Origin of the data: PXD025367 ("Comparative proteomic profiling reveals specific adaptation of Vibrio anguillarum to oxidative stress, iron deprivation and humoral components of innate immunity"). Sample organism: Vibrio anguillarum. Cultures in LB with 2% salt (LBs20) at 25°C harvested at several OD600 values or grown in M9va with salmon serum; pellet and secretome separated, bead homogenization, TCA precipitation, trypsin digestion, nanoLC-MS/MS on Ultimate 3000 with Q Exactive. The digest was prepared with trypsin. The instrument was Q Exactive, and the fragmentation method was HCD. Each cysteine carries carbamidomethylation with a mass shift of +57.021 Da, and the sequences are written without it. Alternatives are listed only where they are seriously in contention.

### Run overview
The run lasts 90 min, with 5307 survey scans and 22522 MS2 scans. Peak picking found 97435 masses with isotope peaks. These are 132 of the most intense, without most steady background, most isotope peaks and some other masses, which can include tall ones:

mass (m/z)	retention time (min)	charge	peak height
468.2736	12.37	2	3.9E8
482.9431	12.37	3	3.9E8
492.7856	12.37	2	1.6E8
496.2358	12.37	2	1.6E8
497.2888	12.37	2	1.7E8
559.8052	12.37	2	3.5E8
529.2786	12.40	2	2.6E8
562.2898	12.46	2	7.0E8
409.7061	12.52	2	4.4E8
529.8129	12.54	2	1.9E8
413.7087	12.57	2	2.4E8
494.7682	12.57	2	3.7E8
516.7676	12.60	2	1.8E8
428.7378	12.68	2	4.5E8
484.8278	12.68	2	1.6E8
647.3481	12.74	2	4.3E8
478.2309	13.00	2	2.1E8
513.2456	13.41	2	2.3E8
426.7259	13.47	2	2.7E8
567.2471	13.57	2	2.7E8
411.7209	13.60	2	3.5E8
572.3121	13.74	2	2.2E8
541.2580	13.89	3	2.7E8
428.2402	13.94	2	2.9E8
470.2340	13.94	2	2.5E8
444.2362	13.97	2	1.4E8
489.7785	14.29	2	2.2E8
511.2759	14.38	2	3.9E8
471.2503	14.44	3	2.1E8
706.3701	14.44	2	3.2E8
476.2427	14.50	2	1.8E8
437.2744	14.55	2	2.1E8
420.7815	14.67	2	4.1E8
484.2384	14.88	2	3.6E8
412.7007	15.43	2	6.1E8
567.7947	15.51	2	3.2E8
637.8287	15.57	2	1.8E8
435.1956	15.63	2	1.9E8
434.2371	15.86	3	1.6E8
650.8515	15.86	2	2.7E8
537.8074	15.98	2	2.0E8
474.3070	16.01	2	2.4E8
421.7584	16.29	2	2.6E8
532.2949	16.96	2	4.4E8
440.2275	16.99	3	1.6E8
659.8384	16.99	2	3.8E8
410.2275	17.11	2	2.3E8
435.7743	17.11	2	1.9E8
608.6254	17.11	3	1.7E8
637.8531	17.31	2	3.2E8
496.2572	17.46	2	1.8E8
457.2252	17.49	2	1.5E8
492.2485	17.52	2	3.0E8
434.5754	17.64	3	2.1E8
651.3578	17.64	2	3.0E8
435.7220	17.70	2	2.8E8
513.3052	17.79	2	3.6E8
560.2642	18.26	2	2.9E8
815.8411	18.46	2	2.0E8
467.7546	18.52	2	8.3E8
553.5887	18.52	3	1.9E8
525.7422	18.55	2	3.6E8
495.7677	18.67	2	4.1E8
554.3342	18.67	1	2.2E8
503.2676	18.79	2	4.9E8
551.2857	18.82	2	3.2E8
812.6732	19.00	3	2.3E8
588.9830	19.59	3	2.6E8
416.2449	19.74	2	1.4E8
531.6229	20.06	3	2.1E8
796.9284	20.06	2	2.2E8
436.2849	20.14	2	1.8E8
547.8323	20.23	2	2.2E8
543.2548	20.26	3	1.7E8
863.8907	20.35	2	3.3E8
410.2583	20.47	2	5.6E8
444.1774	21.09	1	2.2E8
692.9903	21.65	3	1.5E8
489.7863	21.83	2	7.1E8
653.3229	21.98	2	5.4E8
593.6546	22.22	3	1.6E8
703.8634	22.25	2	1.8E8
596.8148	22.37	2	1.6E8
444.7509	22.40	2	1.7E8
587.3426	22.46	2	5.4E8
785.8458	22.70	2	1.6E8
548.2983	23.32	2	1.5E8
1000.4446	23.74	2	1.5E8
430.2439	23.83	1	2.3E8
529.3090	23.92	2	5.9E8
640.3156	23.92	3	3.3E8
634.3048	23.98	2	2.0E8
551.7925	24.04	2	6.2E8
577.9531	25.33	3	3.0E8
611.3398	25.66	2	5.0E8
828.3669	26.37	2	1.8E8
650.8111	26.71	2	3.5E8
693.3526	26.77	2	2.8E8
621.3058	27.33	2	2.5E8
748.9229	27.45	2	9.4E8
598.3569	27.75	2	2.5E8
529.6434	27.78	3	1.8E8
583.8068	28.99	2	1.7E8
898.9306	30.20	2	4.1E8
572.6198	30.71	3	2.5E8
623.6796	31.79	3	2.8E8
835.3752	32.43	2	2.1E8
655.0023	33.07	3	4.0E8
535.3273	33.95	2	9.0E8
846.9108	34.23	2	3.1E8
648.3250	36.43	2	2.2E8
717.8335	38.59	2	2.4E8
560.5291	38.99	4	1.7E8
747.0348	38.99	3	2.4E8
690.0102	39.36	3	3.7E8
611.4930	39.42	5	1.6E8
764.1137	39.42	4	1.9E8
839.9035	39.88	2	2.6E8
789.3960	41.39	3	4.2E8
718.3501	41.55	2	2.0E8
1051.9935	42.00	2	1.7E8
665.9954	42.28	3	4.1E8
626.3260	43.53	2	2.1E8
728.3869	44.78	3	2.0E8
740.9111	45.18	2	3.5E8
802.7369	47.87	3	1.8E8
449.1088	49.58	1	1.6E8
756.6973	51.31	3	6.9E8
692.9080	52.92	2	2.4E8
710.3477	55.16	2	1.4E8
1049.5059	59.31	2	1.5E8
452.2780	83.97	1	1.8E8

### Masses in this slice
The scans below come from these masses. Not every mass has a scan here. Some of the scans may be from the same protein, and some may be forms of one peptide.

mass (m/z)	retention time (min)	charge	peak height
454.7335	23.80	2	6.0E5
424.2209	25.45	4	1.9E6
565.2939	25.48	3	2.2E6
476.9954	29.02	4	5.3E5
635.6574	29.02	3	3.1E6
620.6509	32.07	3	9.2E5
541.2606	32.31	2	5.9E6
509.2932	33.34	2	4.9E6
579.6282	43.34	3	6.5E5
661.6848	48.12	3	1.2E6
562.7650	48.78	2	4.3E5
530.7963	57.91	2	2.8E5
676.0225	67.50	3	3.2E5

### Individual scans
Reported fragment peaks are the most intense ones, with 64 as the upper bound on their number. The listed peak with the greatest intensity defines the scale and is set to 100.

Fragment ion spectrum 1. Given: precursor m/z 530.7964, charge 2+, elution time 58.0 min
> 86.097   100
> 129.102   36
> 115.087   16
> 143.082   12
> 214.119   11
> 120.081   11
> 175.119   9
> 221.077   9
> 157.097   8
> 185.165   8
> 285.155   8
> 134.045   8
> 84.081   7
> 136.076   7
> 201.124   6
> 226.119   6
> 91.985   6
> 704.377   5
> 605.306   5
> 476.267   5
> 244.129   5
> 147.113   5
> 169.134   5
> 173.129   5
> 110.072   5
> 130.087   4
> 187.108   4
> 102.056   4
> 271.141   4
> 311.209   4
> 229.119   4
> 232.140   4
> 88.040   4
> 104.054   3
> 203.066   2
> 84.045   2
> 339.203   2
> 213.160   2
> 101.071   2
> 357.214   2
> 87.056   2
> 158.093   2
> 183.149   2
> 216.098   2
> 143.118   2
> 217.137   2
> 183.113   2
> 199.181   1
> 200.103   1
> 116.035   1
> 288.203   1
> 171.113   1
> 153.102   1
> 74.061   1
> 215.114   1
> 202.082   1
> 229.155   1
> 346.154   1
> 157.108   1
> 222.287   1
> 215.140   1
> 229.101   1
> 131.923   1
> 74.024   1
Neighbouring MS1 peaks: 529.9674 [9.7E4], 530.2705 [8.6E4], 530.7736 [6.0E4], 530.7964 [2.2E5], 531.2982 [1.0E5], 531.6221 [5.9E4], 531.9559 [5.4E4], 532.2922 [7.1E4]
Putative peptide: (+43.01)-ISIVEIMGR, probability 0.90
What each peak is: y1 = 175.119, y2 = 232.140, y4 = 476.267, y5 = 605.306, y6 = 704.377, b1 = 157.097, b2 = 244.129, b3 = 357.214, y1-18 = 157.108, y1-17 = 158.093, y2-17 = 215.114, y3-17 = 346.154, b2-18 = 226.119, b3-18 = 339.203, a1 = 129.102, SI-28 internal = 173.129, SI-18 internal = 183.113, IV-28 internal = 185.165, SI internal = 201.124, IV internal = 213.160, VE internal = 229.119, imm. E-18 = 84.045, imm. L/I = 86.097, imm. E = 102.056, imm. M = 104.054

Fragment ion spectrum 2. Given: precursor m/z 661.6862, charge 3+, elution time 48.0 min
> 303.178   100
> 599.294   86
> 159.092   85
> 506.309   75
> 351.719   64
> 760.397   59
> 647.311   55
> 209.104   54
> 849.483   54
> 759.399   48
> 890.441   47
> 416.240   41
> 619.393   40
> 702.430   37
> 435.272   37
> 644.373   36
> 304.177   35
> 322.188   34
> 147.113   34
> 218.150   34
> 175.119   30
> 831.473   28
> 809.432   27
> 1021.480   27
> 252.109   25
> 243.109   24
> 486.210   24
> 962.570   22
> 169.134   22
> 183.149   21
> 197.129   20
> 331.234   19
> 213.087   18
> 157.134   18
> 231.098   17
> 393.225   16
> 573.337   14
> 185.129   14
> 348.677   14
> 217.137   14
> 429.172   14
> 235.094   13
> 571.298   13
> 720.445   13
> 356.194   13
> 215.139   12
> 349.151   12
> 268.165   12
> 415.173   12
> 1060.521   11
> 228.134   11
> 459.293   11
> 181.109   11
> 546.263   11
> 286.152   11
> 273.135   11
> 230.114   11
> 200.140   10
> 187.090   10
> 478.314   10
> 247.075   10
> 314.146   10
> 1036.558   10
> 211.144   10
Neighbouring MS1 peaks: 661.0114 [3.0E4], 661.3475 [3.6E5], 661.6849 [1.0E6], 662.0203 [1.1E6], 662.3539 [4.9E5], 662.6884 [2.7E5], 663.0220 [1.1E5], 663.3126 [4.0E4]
Putative peptide: HAIIALTELMMDANQLAK, probability 0.99
What each peak is: y1 = 147.113, y2 = 218.150, y3 = 331.234, y4 = 459.293, y5 = 573.337, y6 = 644.373, y7 = 759.399, y8 = 890.441, y9 = 1021.480, b2 = 209.104, b3 = 322.188, b4 = 435.272, b5 = 506.309, b6 = 619.393, b7 = 720.445, b8 = 849.483, b9 = 962.570, y2-18 = 200.140, b3-18 = 304.177, b7-18 = 702.430, b7-18^2 = 351.719, b8-18 = 831.473, b8-18^2 = 416.240, a2 = 181.109, a5 = 478.314, AI-28 internal = 157.134, AI internal = 185.129, LT-18 internal = 197.129, TE-18 internal = 213.087, LT internal = 215.139, TE internal = 231.098, NQ internal = 243.109, MD internal = 247.075, ANQ internal = 314.146, NQL internal = 356.194, DANQ internal = 429.172

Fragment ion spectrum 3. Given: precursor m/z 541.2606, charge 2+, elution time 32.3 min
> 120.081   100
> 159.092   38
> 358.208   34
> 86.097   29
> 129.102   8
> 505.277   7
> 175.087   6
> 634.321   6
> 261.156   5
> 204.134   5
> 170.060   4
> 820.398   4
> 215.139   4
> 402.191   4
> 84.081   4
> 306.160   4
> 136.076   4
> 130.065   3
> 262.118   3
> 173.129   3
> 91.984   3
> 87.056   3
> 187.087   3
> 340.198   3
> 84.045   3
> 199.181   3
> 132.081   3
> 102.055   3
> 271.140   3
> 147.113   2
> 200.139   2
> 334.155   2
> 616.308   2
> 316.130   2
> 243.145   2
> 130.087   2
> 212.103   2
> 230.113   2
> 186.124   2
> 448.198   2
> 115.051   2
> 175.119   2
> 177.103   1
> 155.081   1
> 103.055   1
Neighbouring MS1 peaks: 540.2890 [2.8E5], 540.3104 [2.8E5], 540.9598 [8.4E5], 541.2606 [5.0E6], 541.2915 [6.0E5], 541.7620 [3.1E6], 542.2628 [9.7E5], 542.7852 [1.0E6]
Putative peptide: GGFWEFPGGK, probability 0.99
What each peak is: y1 = 147.113, y2 = 204.134, y3 = 261.156, y4 = 358.208, y5 = 505.277, y6 = 634.321, y7 = 820.398, b2 = 115.051, b3 = 262.118, b4 = 448.198, y1-18 = 129.102, y1-17 = 130.087, y2-18 = 186.124, y3-18 = 243.145, y4-18 = 340.198, y6-18 = 616.308, y7-17^2 = 402.191, a2 = 87.056, PG internal = 155.081, PGG internal = 212.103, FW-28 internal = 306.160, WE internal = 316.130, FW internal = 334.155, imm. E-18 = 84.045, imm. K-17 = 84.081, imm. E = 102.055, imm. F = 120.081, imm. W = 159.092

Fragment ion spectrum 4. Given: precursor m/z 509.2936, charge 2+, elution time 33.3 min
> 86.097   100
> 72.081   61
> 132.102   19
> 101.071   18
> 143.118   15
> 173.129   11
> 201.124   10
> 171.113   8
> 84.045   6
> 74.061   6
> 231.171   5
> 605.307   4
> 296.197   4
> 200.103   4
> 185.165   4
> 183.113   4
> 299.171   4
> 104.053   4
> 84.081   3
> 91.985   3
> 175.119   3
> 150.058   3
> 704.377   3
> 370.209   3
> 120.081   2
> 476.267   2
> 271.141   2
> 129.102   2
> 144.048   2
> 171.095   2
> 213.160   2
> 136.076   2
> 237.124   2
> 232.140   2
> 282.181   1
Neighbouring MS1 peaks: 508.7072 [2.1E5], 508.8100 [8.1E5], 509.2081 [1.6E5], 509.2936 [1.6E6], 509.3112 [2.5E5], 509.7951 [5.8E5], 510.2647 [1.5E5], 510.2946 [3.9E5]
Compared with scan 1, the neutral mass is about 43.01 Da lighter. Shared peaks include scan 1's y1, y2, y4, y5 and y6. Moved by the same mass: scan 1's b2 to 201.124.
Putative peptide: ISIVEIMGR, probability 0.99
What each peak is: y1 = 175.119, y2 = 232.140, y4 = 476.267, y5 = 605.307, y6 = 704.377, b2 = 201.124, b2-18 = 183.113, b3-18 = 296.197, a2 = 173.129, IV-28 internal = 185.165, IV internal = 213.160, imm. V = 72.081, imm. E-18 = 84.045, imm. L/I = 86.097, imm. M = 104.053

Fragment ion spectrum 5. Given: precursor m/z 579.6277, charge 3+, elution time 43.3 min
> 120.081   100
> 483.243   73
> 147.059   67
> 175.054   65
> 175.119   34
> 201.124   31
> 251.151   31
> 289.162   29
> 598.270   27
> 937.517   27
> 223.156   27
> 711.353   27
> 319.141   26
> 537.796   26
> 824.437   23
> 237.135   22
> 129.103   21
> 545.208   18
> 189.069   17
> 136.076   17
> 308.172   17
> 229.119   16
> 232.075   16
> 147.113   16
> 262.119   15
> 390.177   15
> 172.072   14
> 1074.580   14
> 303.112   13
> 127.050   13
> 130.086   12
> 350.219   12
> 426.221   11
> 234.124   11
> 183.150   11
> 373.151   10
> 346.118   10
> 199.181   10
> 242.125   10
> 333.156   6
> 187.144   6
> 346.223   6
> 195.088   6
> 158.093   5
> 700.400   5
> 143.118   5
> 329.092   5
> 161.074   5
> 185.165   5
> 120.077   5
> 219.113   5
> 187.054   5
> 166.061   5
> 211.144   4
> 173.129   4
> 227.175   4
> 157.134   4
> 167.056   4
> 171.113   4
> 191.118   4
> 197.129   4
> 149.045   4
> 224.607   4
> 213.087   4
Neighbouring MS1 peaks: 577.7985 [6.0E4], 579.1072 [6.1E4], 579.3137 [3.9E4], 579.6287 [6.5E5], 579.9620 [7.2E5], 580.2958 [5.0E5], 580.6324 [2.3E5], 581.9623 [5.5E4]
Putative peptide: (+43.01)-MGNFAVHLLLDGHGGR, probability 0.90
What each peak is: y1 = 175.119, y3 = 289.162, y4 = 426.221, y5 = 483.243, y5^2 = 242.125, y6 = 598.270, y7 = 711.353, y8 = 824.437, y9 = 937.517, y10 = 1074.580, y10^2 = 537.796, b1 = 175.054, b2 = 232.075, b3 = 346.118, y1-17 = 158.093, b3-17 = 329.092, a1 = 147.059, AV-28 internal = 143.118, AV internal = 171.113, GN internal = 172.072, FA-28 internal = 191.118, GH internal = 195.088, LL-28 internal = 199.181, LD-28 internal = 201.124, FA internal = 219.113, HL-28 internal = 223.156, LL internal = 227.175, LD internal = 229.119, NF-28 internal = 234.124, VH internal = 237.135, HL internal = 251.151, NF internal = 262.119, AVH internal = 308.172, GNF internal = 319.141, NFA internal = 333.156, VHL internal = 350.219, GNFA internal = 390.177, imm. F = 120.081

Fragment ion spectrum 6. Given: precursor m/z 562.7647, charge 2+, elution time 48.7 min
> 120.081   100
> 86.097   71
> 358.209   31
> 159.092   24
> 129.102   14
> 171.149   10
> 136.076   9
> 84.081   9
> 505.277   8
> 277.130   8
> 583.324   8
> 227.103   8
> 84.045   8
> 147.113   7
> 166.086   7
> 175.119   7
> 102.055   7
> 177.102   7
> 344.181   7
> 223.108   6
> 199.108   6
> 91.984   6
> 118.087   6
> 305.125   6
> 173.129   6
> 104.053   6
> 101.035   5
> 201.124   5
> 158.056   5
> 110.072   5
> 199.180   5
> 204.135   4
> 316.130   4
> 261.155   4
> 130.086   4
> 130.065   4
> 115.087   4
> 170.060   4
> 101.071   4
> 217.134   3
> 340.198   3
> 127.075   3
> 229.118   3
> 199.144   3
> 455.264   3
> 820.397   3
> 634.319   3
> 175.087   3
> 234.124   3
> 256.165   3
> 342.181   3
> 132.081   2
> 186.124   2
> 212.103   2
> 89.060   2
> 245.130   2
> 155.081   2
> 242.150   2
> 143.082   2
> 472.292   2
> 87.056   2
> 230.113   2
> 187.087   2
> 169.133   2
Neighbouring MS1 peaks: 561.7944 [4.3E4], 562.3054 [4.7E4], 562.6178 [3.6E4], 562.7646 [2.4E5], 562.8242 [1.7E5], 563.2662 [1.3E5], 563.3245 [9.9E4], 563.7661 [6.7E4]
Compared with scan 3, the neutral mass is about 43.01 Da heavier. Shared peaks include that scan's y1, y2, y3, y4, y5, y6 and y7. Shifted by that mass: scan 3's b2 to 158.056, b3 to 305.125.
Putative peptide: (+43.01)-GGFWEFPGGK, probability 0.85; else anything else, probability 0.15
What each peak is: y1 = 147.113, y2 = 204.135, y3 = 261.155, y4 = 358.209, y5 = 505.277, y6 = 634.319, y7 = 820.397, b1 = 101.035, b2 = 158.056, b3 = 305.125, y1-18 = 129.102, y1-17 = 130.086, y2-18 = 186.124, y4-18 = 340.198, a3 = 277.130, PG internal = 155.081, PGG internal = 212.103, FP-28 internal = 217.134, FP internal = 245.130, WE internal = 316.130, imm. E-18 = 84.045, imm. K-17 = 84.081, imm. E = 102.055, imm. F = 120.081, imm. W = 159.092

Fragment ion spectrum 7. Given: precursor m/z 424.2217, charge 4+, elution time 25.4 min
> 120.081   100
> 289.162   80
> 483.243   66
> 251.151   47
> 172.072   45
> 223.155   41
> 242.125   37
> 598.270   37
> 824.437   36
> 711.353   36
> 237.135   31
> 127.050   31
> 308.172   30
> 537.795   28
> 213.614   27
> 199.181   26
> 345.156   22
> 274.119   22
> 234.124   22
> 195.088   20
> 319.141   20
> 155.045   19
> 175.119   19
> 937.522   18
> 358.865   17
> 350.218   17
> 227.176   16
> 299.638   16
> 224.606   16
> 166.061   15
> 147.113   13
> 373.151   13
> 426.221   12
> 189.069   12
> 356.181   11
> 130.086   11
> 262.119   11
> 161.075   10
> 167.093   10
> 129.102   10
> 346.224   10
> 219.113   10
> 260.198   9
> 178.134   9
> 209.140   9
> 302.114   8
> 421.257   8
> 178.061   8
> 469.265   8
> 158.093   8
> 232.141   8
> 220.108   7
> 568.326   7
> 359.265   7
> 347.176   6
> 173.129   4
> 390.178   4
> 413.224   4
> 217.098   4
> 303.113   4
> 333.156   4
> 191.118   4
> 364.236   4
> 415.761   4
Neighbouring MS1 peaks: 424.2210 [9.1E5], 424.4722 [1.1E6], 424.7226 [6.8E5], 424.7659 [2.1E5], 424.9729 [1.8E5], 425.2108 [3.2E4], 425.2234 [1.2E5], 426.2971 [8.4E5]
Against scan 5, the neutral mass is about 43.00 Da lighter. Shared peaks include that scan's y4, y5, y5^2, y6, y7, y8, y9 and y10^2. Moved by the same mass: scan 5's b2 to 189.069, b3 to 303.113.
Putative peptide: MGNFAVHLLLDGHGGR, probability 0.99
What each peak is: y1 = 175.119, y2 = 232.141, y3 = 289.162, y4 = 426.221, y4^2 = 213.614, y5 = 483.243, y5^2 = 242.125, y6 = 598.270, y6^2 = 299.638, y7 = 711.353, y7^2 = 356.181, y8 = 824.437, y9 = 937.522, y9^2 = 469.265, y10^2 = 537.795, y10^3 = 358.865, b2 = 189.069, b3 = 303.113, y1-17 = 158.093, y7-18^2 = 347.176, a2 = 161.075, GH-28 internal = 167.093, GN internal = 172.072, FA-28 internal = 191.118, GH internal = 195.088, LL-28 internal = 199.181, VH-28 internal = 209.140, FA internal = 219.113, HL-28 internal = 223.155, LL internal = 227.176, NF-28 internal = 234.124, VH internal = 237.135, HL internal = 251.151, NF internal = 262.119, AVH internal = 308.172, GNF internal = 319.141, NFA internal = 333.156, VHL internal = 350.218, HLL internal = 364.236, GNFA internal = 390.178, AVHL internal = 421.257, imm. F = 120.081

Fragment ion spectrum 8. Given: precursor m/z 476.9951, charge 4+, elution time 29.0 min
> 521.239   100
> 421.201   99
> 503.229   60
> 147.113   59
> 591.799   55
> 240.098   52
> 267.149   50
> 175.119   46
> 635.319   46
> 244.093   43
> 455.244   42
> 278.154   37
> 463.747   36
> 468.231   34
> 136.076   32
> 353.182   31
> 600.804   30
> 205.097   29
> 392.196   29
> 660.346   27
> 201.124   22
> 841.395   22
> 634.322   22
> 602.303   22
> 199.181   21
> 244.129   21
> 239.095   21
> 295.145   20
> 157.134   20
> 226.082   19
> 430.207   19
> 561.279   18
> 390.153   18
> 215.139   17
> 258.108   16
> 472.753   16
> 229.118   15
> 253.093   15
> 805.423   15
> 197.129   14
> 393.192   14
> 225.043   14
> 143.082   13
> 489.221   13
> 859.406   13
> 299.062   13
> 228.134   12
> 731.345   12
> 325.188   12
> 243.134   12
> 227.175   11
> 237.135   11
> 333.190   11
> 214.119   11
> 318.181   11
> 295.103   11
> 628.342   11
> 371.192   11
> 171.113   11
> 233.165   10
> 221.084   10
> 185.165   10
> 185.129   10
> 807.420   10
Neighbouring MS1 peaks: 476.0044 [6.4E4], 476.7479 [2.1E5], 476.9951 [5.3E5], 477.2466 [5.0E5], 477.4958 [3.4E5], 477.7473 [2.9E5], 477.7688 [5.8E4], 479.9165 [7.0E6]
Putative peptide: EQLVHHDIIDAIENMK, probability 0.99
What each peak is: y1 = 147.113, y2 = 278.154, y3 = 392.196, y4 = 521.239, y5 = 634.322, y6^2 = 353.182, b2 = 258.108, b3 = 371.192, b7 = 859.406, b7^2 = 430.207, b10^2 = 600.804, y4-18 = 503.229, b2-18 = 240.098, b7-18 = 841.395, b7-18^2 = 421.201, b10-18^2 = 591.799, AI-28 internal = 157.134, AI internal = 185.129, II-28 internal = 199.181, DI-28 internal = 201.124, IE-28 internal = 215.139, EN-18 internal = 226.082, II internal = 227.175, DI internal = 229.118, VH internal = 237.135, IE internal = 243.134, EN internal = 244.093, HD internal = 253.093, HHD internal = 390.153, VHHD internal = 489.221

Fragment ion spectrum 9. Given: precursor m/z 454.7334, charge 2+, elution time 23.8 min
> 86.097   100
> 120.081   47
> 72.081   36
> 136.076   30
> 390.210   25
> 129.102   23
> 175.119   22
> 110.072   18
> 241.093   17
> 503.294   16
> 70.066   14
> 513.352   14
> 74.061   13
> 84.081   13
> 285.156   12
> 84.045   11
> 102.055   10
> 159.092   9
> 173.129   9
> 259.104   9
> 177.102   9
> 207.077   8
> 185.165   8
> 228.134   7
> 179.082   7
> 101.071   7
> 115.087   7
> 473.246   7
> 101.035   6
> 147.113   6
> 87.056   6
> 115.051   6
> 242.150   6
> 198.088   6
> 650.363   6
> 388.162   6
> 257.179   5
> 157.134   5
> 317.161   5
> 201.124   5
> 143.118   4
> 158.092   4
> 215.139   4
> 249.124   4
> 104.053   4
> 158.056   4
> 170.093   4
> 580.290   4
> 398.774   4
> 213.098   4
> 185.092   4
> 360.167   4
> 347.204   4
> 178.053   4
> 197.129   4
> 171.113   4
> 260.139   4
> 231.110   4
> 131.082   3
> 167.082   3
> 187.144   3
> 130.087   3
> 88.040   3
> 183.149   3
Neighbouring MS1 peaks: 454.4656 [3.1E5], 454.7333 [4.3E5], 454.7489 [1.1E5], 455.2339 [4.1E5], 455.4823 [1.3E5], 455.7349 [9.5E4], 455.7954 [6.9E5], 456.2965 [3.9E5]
Putative peptide: (+43.01)-GGTFLGSAR, probability 0.80; else anything else, probability 0.20
What each peak is: y1 = 175.119, y4 = 390.210, y5 = 503.294, y6 = 650.363, b1 = 101.035, b2 = 158.056, b3 = 259.104, y1-17 = 158.092, b3-18 = 241.093, b4-18 = 388.162, a3 = 231.110, imm. T = 74.061, imm. L/I = 86.097, imm. F = 120.081

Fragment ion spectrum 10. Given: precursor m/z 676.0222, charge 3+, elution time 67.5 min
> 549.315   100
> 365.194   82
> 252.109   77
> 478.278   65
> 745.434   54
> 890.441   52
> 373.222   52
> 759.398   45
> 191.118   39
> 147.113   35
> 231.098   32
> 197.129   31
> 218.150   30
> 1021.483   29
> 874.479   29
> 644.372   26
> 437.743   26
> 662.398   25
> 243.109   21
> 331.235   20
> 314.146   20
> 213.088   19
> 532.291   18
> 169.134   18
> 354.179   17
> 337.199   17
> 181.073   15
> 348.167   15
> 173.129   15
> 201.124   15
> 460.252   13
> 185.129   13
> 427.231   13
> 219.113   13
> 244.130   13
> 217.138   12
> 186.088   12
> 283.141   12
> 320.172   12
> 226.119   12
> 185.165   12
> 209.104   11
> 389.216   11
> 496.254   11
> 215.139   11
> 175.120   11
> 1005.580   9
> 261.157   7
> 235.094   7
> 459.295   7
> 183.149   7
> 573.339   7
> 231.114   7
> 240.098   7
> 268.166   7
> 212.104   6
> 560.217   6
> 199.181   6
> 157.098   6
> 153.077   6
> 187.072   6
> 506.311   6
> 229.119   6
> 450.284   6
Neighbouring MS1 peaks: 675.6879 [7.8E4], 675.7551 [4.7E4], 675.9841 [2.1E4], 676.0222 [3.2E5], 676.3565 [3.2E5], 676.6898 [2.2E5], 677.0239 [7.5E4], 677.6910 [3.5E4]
Against scan 2, the neutral mass is about 43.01 Da heavier. Recurring here: scan 2's y2, y3, y4, y5, y6, y7, y8 and y9. Shifted by that mass: that scan's b2 to 252.109, b3 to 365.194, b4 to 478.278, b5 to 549.315, b6 to 662.398.
Putative peptide: (+43.01)-HAIIALTELMMDANQLAK, probability 0.90
What each peak is: y1 = 147.113, y2 = 218.150, y3 = 331.235, y4 = 459.295, y5 = 573.339, y6 = 644.372, y7 = 759.398, y8 = 890.441, y9 = 1021.483, b1 = 181.073, b2 = 252.109, b3 = 365.194, b4 = 478.278, b5 = 549.315, b6 = 662.398, b9 = 1005.580, y2-17 = 201.124, b7-18 = 745.434, b7-18^2 = 373.222, b8-18 = 874.479, b8-18^2 = 437.743, a1 = 153.077, a3 = 337.199, a4 = 450.284, AI internal = 185.129, AN internal = 186.088, DA internal = 187.072, LT-18 internal = 197.129, TE-18 internal = 213.088, LT internal = 215.139, TE internal = 231.098, NQ internal = 243.109, ANQ internal = 314.146, ANQL internal = 427.231

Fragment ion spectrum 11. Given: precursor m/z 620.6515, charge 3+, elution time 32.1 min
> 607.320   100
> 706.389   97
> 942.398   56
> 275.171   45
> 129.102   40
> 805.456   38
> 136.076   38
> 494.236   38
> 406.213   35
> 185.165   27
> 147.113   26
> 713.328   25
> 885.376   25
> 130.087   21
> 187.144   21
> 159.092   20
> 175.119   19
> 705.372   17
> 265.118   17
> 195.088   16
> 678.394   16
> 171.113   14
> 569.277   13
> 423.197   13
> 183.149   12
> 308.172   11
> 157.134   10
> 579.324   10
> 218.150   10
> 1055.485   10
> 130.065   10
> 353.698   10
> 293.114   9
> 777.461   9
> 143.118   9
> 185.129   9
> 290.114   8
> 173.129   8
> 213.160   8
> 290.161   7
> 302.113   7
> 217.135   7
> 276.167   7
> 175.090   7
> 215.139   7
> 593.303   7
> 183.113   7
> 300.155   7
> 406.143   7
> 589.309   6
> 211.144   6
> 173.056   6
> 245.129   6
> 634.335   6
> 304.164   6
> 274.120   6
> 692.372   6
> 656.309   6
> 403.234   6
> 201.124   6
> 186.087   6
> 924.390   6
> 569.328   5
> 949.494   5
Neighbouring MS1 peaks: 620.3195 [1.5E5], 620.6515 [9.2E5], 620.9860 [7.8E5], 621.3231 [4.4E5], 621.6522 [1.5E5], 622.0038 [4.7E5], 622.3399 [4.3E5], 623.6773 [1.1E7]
Putative peptide: HGIDALVVIGGDGSYMGAK, probability 0.99
What each peak is: y1 = 147.113, y2 = 218.150, y3 = 275.171, y4 = 406.213, y5 = 569.277, y6 = 656.309, y7 = 713.328, y9 = 885.376, y10 = 942.398, y11 = 1055.485, b2 = 195.088, b3 = 308.172, b4 = 423.197, b5 = 494.236, b6 = 607.320, b6^2 = 304.164, b7 = 706.389, b7^2 = 353.698, b8 = 805.456, b8^2 = 403.234, y1-18 = 129.102, y1-17 = 130.087, y2-17 = 201.124, y10-18 = 924.390, b3-18 = 290.161, b6-18 = 589.309, a6 = 579.324, a7 = 678.394, a8 = 777.461, GI-28 internal = 143.118, AL-28 internal = 157.134, GI internal = 171.113, GD internal = 173.056, AL internal = 185.129, LV-28 internal = 185.165, LV internal = 213.160, IDA internal = 300.155, imm. Y = 136.076

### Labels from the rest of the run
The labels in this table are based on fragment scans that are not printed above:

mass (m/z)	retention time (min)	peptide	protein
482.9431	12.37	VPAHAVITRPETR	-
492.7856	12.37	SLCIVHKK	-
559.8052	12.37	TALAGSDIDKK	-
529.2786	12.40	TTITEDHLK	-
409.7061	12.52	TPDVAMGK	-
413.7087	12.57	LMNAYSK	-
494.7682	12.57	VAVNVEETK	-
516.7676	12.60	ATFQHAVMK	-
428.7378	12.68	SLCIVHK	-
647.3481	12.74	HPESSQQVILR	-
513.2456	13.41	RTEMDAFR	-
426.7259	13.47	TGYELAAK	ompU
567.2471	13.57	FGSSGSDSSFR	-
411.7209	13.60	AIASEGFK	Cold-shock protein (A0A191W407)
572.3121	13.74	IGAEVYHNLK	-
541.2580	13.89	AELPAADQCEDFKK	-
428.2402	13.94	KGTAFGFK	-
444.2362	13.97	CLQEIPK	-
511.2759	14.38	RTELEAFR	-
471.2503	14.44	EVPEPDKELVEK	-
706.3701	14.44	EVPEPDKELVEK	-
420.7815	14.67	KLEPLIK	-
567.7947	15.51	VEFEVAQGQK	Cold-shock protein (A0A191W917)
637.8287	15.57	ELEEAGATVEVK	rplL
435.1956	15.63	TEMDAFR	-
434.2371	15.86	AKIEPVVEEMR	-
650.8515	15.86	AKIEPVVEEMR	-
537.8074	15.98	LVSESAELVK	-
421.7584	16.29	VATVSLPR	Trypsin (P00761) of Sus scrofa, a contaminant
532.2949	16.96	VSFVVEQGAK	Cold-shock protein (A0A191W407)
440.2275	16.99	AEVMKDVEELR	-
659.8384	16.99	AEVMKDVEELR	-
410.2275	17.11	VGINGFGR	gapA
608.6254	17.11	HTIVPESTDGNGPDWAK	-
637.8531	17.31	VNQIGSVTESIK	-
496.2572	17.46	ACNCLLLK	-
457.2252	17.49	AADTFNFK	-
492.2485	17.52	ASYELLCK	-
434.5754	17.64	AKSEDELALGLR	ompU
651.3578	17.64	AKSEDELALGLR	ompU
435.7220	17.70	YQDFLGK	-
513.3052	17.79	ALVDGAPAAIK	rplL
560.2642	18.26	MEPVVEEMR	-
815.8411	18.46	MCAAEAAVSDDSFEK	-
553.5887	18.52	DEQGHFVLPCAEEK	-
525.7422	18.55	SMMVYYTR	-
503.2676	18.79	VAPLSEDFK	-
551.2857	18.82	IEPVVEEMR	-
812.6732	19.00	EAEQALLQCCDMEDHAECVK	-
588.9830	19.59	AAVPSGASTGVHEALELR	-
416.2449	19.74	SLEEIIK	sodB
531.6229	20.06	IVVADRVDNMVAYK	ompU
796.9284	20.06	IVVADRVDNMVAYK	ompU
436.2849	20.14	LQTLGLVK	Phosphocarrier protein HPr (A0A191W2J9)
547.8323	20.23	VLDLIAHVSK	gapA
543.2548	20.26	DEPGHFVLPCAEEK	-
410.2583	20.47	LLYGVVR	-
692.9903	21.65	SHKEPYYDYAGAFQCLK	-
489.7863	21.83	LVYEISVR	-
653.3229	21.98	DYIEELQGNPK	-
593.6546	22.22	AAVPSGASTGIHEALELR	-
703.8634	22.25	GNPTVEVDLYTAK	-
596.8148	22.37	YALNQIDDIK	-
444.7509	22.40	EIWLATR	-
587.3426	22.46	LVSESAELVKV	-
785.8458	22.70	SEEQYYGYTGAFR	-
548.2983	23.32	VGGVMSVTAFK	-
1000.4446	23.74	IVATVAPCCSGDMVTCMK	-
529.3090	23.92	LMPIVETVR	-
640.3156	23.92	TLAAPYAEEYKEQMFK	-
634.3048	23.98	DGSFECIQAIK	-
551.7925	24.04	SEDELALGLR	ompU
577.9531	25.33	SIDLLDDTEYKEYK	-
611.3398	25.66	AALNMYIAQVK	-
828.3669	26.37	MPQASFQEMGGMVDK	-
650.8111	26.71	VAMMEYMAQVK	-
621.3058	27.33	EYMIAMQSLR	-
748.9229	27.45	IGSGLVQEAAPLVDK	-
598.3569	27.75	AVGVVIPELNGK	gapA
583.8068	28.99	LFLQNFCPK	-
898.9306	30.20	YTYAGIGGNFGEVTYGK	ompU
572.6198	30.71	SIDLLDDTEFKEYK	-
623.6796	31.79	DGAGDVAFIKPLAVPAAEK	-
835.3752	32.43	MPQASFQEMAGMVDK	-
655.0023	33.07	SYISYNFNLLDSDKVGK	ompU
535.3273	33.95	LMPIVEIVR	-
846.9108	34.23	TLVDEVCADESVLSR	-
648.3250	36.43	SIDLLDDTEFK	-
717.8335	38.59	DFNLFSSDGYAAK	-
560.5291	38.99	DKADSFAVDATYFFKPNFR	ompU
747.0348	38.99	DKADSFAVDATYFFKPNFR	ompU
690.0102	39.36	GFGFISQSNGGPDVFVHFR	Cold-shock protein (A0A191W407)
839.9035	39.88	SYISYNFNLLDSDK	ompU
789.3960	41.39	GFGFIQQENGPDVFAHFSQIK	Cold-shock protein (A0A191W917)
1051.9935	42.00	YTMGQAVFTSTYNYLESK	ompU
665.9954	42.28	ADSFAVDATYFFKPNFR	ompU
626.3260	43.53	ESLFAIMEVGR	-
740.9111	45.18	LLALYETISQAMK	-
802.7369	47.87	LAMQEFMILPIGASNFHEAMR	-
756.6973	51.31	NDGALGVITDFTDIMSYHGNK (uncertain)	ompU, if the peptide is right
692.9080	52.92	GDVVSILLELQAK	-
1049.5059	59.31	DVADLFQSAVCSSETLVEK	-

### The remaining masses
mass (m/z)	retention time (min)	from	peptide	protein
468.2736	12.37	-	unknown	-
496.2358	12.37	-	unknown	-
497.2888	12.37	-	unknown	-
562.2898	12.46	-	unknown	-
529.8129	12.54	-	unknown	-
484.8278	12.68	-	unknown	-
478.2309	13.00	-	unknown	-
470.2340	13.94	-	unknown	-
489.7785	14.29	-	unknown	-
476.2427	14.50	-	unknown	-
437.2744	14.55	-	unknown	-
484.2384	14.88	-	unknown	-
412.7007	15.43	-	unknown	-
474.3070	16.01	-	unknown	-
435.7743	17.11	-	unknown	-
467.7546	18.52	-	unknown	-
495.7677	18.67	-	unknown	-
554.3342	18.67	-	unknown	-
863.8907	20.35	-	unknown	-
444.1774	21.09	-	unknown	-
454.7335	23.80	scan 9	(+43.01)-GGTFLGSAR (uncertain)	pfkA, if the peptide is right
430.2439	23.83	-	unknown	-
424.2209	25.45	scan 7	MGNFAVHLLLDGHGGR	pfkA
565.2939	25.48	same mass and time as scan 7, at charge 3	MGNFAVHLLLDGHGGR	pfkA
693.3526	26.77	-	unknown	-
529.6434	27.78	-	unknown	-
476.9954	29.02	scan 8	EQLVHHDIIDAIENMK	pfkA
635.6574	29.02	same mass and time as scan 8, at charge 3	EQLVHHDIIDAIENMK	pfkA
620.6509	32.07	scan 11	HGIDALVVIGGDGSYMGAK	pfkA
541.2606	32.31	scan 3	GGFWEFPGGK	mutT
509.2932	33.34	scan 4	ISIVEIMGR	pfkA
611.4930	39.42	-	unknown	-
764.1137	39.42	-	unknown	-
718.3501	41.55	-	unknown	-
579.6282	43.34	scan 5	(+43.01)-MGNFAVHLLLDGHGGR	pfkA
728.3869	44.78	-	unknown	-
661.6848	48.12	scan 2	HAIIALTELMMDANQLAK	pfkA
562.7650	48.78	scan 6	(+43.01)-GGFWEFPGGK	mutT
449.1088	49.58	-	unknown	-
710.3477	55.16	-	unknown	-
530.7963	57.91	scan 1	(+43.01)-ISIVEIMGR	pfkA
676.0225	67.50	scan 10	(+43.01)-HAIIALTELMMDANQLAK	pfkA
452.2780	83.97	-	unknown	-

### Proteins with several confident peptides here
- Scans 1, 2, 4, 5, 7, 8, 10 and 11: 5 peptides of ATP-dependent 6-phosphofructokinase (pfkA, A0A191W6Z6). These scans cover residues 93-111, 164-172, 216-233, 268-283 and 290-305 of its 320 residues. Scan 9 may belong here too.